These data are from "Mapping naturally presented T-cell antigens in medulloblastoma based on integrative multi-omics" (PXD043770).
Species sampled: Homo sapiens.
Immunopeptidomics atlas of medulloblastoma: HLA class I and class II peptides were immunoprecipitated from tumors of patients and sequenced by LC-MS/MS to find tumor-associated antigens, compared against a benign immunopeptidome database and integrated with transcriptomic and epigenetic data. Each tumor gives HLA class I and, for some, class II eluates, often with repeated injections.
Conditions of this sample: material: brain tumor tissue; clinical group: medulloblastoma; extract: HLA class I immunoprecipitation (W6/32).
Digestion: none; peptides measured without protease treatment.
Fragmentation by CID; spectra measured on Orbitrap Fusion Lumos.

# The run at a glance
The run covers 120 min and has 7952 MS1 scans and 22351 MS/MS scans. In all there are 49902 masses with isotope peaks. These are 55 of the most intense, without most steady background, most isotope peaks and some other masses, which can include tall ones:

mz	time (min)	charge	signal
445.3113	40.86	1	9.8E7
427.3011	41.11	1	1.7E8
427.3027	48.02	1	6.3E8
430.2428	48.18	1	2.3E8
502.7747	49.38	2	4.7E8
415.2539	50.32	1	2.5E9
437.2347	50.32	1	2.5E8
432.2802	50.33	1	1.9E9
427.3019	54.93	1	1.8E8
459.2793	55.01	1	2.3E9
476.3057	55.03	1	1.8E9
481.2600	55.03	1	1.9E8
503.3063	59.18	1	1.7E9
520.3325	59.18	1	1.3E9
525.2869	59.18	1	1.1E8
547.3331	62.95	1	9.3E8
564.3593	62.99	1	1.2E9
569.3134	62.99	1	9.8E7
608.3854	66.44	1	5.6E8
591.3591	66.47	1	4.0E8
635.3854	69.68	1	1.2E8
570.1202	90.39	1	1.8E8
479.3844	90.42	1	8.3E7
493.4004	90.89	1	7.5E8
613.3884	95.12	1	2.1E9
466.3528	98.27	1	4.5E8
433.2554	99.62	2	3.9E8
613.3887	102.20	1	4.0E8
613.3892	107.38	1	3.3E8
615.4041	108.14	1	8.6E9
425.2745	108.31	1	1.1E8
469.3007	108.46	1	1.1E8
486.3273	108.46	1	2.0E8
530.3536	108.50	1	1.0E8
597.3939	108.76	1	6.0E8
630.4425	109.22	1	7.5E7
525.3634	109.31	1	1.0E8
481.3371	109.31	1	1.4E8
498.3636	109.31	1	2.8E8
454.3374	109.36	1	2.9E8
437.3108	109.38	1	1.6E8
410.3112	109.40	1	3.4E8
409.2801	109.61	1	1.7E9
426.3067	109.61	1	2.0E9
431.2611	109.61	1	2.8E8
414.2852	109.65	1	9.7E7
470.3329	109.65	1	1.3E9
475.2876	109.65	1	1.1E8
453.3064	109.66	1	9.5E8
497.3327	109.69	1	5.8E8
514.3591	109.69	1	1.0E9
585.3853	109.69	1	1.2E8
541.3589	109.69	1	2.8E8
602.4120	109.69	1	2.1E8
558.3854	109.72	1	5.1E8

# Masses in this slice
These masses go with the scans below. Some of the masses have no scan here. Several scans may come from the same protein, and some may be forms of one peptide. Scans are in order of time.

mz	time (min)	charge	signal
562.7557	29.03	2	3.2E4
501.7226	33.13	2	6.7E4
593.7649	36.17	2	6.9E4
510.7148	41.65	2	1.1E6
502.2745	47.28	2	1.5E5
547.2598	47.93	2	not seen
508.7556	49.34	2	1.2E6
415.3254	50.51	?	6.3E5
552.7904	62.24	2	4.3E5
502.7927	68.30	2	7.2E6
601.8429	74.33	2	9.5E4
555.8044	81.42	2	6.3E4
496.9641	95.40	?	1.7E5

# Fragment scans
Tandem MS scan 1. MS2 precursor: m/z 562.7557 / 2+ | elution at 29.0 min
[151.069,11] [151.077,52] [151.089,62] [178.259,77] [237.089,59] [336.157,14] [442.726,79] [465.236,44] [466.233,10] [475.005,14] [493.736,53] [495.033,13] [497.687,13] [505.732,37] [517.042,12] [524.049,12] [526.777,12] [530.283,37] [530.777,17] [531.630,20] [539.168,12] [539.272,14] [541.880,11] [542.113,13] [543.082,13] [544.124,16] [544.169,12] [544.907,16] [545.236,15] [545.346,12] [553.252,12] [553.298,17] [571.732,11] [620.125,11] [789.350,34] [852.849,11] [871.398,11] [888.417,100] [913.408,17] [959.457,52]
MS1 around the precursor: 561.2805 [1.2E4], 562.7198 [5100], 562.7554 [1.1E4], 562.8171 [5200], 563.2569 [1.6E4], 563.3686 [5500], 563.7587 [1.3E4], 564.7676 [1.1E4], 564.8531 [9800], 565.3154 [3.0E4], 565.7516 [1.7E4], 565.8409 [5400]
Best hit: NPPDHEVVAM[+15.9949]
Probability correct: 0.99
Alternative assignments: -
From: Bromodomain-containing protein 4 (BRD4, O60885) (or a close relative)
Interpreted peaks: 237.089 [y2+] | 336.157 [y3+] | 913.408 [y8+] | 505.732 [y9++] | 789.350 [b7+] | 888.417 [b8+] | 959.457 [b9+] | 871.398 [b8-NH3+]

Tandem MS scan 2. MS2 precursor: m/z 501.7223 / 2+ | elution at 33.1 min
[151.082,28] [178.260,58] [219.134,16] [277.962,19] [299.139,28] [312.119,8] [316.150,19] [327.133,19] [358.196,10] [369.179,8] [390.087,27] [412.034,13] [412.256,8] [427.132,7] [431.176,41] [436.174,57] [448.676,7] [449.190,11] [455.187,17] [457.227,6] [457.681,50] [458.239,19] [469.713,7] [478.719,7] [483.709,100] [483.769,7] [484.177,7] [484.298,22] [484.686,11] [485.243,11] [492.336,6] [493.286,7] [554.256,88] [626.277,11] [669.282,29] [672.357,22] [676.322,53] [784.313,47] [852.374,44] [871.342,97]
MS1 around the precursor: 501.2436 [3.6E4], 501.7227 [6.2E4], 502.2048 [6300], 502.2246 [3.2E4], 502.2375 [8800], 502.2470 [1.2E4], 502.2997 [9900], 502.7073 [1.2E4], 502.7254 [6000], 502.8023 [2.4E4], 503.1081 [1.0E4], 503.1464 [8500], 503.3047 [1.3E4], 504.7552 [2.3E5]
Best hit: HSTEVDDSL
Probability correct: 0.98
Alternative assignments: -
From: Microtubule-associated protein 1B (MAP1B, P46821)
Interpreted peaks: 219.134 [y2+] | 449.190 [y4+] | 455.187 [b4+] | 554.256 [b5+] | 669.282 [b6+] | 784.313 [b7+] | 871.342 [b8+] | 436.174 [b8++] | 316.150 [y3-H2O+] | 431.176 [y4-H2O+]

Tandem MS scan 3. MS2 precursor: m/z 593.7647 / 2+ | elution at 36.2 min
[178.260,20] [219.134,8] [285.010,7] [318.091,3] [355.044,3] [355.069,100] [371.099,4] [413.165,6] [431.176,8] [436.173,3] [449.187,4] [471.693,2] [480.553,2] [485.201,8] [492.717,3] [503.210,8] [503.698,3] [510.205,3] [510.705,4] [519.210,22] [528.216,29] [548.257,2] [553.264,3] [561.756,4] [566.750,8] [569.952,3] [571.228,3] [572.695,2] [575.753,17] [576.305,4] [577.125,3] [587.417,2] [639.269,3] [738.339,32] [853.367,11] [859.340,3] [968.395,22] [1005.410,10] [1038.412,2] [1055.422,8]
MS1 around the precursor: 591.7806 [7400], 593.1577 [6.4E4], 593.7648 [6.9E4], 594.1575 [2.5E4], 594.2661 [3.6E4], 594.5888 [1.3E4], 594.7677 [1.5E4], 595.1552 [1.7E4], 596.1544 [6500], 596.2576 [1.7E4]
Against scan 2, the neutral mass is about 184.08 Da heavier. Shared peaks include that scan's y2+ and y4+. Shifted by that mass: that scan's b4+ to 639.269 (b6+ here), b5+ to 738.339 (b7+ here), b6+ to 853.367 (b8+ here), b7+ to 968.395 (b9+ here), b8+ to 1055.422 (b10+ here).
Best hit: SPHSTEVDDSL
Probability correct: 0.99
Alternative assignments: -
From: Microtubule-associated protein 1B (MAP1B, P46821)
Interpreted peaks: 219.134 [y2+] | 449.187 [y4+] | 548.257 [y5+] | 639.269 [b6+] | 738.339 [b7+] | 853.367 [b8+] | 968.395 [b9+] | 1055.422 [b10+] | 528.216 [b10++] | 431.176 [y4-H2O+] | 492.717 [y9-H2O++] | 519.210 [b10-H2O++] | 318.091 [int DDS]

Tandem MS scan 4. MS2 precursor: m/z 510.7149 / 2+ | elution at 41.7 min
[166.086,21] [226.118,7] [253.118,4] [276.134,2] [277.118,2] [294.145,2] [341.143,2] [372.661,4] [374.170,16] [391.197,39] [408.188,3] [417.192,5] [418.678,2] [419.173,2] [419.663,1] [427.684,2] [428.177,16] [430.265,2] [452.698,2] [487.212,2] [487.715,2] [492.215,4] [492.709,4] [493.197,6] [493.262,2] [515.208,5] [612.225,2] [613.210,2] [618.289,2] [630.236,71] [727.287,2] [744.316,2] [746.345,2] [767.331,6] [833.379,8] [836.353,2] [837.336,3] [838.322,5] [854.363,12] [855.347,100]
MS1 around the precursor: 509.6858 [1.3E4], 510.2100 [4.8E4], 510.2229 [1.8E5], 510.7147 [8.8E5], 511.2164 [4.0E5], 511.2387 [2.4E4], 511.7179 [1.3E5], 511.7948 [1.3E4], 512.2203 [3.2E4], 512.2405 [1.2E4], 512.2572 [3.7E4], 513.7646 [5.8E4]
Best hit: SPENSDPQF
Probability correct: 0.99
Alternative assignments: -
From: Guanylate cyclase soluble subunit beta-1 (GUCY1B1, Q02153)
Interpreted peaks: 166.086 [y1+] | 294.145 [y2+] | 391.197 [y3+] | 428.177 [b4+] | 515.208 [b5+] | 630.236 [b6+] | 727.287 [b7+] | 855.347 [b8+] | 276.134 [y2-H2O+] | 277.118 [y2-NH3+] | 374.170 [y3-NH3+] | 612.225 [b6-H2O+] | 613.210 [b6-NH3+] | 837.336 [b8-H2O+] | 838.322 [b8-NH3+] | 487.212 [a5+] | 226.118 [int PQ] | 341.143 [int PEN]

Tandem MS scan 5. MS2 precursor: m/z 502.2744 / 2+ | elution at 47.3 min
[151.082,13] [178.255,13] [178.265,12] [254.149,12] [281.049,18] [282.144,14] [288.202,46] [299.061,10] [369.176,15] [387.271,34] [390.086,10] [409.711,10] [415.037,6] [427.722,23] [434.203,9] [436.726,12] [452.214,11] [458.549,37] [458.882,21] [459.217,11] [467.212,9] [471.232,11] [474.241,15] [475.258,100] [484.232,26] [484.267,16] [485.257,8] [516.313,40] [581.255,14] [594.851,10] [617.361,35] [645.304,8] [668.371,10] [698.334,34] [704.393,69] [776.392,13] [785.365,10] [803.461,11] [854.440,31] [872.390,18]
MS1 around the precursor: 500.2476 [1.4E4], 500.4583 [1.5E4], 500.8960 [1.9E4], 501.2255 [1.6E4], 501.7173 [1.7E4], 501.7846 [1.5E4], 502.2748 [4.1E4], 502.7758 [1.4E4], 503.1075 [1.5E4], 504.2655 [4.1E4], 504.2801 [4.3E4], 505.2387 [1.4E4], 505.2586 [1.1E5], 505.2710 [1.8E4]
Best hit: EAVSTEVRL
Probability correct: 0.99
Alternative assignments: -
From: Microtubule-associated protein 1B (MAP1B, P46821)
Interpreted peaks: 288.202 [y2+] | 387.271 [y3+] | 516.313 [y4+] | 617.361 [y5+] | 704.393 [y6+] | 803.461 [y7+] | 436.726 [b8++] | 282.144 [b3-H2O+] | 369.176 [b4-H2O+] | 698.334 [b7-H2O+] | 854.440 [b8-H2O+] | 427.722 [b8-H2O++]

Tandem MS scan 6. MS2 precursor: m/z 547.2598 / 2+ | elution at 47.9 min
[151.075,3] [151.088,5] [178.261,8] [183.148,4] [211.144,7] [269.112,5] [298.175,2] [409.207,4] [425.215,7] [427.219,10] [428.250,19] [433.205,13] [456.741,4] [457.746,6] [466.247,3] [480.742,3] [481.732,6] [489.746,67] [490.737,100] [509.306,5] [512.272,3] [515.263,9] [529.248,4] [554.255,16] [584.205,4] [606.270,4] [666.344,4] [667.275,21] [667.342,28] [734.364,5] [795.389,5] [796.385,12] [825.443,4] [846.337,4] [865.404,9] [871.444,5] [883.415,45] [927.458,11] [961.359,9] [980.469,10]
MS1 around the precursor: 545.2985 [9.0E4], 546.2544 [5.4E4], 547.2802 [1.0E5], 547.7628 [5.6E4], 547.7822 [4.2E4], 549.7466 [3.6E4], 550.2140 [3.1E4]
Best hit: DPFKHFVGM[+15.9949]
Probability correct: 0.99
Alternative assignments: -
From: Destrin (DSTN, P60981)
Interpreted peaks: 606.270 [y5+] | 734.364 [y6+] | 489.746 [y8++] | 871.444 [b7+] | 457.746 [y8-CH4SO++] | 427.219 [b7-H2O++] | 515.263 [precursor-CH4SO++]

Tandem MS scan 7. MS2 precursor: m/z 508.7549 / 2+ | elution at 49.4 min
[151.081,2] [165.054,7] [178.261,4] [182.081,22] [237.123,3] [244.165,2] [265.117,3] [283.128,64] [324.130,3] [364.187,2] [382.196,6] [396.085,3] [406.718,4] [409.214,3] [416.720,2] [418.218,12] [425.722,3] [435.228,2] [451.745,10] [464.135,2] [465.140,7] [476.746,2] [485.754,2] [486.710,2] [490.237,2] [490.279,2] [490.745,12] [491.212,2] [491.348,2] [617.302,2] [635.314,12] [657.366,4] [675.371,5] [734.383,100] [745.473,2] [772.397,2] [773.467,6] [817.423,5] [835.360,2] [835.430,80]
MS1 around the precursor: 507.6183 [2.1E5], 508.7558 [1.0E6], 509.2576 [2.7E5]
Best hit: DAHPTLVTY
Probability correct: 0.99
Alternative assignments: -
From: N(6)-adenosine-methyltransferase catalytic subunit METTL3 (METTL3, Q86U44)
Interpreted peaks: 182.081 [y1+] | 283.128 [y2+] | 382.196 [y3+] | 324.130 [b3+] | 635.314 [b6+] | 734.383 [b7+] | 835.430 [b8+] | 418.218 [b8++] | 265.117 [y2-H2O+] | 364.187 [y3-H2O+] | 675.371 [y6-H2O+] | 406.718 [y7-H2O++] | 617.302 [b6-H2O+] | 817.423 [b8-H2O+] | 409.214 [b8-H2O++]

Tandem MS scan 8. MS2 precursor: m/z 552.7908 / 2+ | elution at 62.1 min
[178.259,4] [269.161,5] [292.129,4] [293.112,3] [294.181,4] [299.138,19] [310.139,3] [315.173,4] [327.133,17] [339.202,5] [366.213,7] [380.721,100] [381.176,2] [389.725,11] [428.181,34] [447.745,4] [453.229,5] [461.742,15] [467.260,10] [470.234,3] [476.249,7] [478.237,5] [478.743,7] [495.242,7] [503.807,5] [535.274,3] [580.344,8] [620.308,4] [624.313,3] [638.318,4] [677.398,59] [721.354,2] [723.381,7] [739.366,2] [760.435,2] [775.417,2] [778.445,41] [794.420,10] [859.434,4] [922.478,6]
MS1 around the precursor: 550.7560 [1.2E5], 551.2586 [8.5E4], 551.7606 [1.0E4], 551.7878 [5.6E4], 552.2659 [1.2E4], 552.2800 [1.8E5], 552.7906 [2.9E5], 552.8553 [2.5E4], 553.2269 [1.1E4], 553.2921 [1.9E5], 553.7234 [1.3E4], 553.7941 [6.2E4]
Best hit: YYTPITPHL
Probability correct: 0.99
Alternative assignments: -
From: Polypyrimidine tract-binding protein 3 (PTBP3, O95758)
Interpreted peaks: 269.161 [y2+] | 366.213 [y3+] | 467.260 [y4+] | 580.344 [y5+] | 677.398 [y6+] | 339.202 [y6++] | 778.445 [y7+] | 389.725 [y7++] | 327.133 [b2+] | 428.181 [b3+] | 638.318 [b5+] | 739.366 [b6+] | 760.435 [y7-H2O+] | 380.721 [y7-H2O++] | 620.308 [b5-H2O+] | 721.354 [b6-H2O+] | 478.237 [b8-H2O++] | 299.138 [a2+]

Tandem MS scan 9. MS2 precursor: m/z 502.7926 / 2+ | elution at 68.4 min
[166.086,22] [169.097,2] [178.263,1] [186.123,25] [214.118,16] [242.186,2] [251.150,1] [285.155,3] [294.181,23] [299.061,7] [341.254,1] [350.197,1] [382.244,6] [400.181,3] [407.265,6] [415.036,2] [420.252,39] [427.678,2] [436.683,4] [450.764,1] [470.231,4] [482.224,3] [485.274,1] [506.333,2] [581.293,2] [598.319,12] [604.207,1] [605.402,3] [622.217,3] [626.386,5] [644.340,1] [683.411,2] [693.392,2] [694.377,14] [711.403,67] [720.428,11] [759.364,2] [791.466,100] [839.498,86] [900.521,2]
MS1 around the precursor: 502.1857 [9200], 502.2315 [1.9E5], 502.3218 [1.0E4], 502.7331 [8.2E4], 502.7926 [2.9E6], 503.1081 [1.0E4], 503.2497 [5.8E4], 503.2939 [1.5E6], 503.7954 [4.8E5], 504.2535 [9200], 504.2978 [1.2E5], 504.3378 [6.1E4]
Best hit: NVADVVIKF
Probability correct: 0.99
Alternative assignments: -
From: Dolichyl-diphosphooligosaccharide--protein glycosyltransferase subunit 2 (RPN2, P04844)
Interpreted peaks: 166.086 [y1+] | 294.181 [y2+] | 407.265 [y3+] | 506.333 [y4+] | 605.402 [y5+] | 720.428 [y6+] | 791.466 [y7+] | 214.118 [b2+] | 285.155 [b3+] | 400.181 [b4+] | 598.319 [b6+] | 711.403 [b7+] | 839.498 [b8+] | 420.252 [b8++] | 482.224 [b5-NH3+] | 581.293 [b6-NH3+] | 693.392 [b7-H2O+] | 694.377 [b7-NH3+] | 186.123 [a2+] | 683.411 [a7+] | 242.186 [int IK] | 341.254 [int VIK]
Likely interfering peptide: M[+15.9949]PDFDLHL, 2+, precursor 502.23. Ions: 382.244 [y3+] | 622.217 [b5+] | 644.340 [y5+] | 759.364 [y6+]

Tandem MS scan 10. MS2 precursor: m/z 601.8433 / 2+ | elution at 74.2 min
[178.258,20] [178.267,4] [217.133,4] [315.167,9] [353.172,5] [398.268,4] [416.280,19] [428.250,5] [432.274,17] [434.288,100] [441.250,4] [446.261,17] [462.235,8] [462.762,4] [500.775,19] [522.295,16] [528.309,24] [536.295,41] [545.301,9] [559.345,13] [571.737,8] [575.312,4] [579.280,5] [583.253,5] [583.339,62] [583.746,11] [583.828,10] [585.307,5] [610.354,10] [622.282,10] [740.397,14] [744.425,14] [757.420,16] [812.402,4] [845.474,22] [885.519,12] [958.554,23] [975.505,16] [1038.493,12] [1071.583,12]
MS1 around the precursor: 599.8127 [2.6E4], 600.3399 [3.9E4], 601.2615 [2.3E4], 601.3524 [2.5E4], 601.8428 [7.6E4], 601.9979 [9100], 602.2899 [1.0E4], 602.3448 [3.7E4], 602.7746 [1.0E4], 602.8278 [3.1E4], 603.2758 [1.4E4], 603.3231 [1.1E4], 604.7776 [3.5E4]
Best hit: FPLTNAIKDAL
Probability correct: 0.99
Alternative assignments: -
From: Chitinase-3-like protein 1 (CHI3L1, P36222)
Interpreted peaks: 446.261 [y4+] | 559.345 [y5+] | 744.425 [y7+] | 845.474 [y8+] | 958.554 [y9+] | 528.309 [y10++] | 757.420 [b7+] | 885.519 [b8+] | 500.775 [b9++] | 1071.583 [b10+] | 536.295 [b10++] | 428.250 [y4-H2O+] | 441.250 [b4-H2O+] | 740.397 [b7-NH3+] | 217.133 [a2+] | 315.167 [int KDA] | 610.354 [int PLTNAI]

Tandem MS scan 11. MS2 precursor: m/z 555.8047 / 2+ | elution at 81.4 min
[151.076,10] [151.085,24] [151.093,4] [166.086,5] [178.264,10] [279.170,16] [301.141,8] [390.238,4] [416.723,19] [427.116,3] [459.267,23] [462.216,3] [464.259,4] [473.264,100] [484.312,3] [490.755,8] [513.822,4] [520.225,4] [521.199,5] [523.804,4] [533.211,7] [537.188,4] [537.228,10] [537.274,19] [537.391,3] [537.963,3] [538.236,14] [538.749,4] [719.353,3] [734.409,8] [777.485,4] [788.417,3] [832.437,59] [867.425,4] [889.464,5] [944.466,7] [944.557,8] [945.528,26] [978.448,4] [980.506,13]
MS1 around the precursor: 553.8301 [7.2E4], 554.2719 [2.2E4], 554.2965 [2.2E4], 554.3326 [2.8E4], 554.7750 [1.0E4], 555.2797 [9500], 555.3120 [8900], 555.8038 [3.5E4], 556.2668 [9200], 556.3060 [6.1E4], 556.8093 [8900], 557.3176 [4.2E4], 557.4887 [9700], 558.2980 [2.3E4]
Best hit: M[+15.9949]WKVSALLF
Probability correct: 0.98
Alternative assignments: -
From: Podoplanin (PDPN, Q86YL7)
Interpreted peaks: 166.086 [y1+] | 279.170 [y2+] | 777.485 [y7+] | 462.216 [b3+] | 719.353 [b6+] | 832.437 [b7+] | 416.723 [b7++] | 945.528 [b8+] | 473.264 [b8++] | 464.259 [b8-H2O++] | 523.804 [precursor-CH4SO++]

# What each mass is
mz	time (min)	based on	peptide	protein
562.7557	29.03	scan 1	NPPDHEVVAM[+15.9949]	BRD4 (or a close relative)
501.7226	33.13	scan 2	HSTEVDDSL	MAP1B
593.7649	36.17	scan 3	SPHSTEVDDSL	MAP1B
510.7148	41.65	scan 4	SPENSDPQF	GUCY1B1
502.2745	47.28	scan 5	EAVSTEVRL	MAP1B
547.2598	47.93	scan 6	DPFKHFVGM[+15.9949]	DSTN
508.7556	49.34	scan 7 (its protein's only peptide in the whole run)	DAHPTLVTY	METTL3 (rests on one peptide)
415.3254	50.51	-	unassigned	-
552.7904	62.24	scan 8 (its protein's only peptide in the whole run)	YYTPITPHL	PTBP3 (rests on one peptide)
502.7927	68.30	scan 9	NVADVVIKF	RPN2
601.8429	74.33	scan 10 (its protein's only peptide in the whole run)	FPLTNAIKDAL	CHI3L1 (rests on one peptide)
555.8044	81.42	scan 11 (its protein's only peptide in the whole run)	M[+15.9949]WKVSALLF	PDPN (rests on one peptide)
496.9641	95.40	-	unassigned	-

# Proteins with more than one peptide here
- Scans 2, 3 and 5: 3 peptides of Microtubule-associated protein 1B (MAP1B, P46821). These scans cover residues 118-126 and 1580-1590 of its 2468 residues.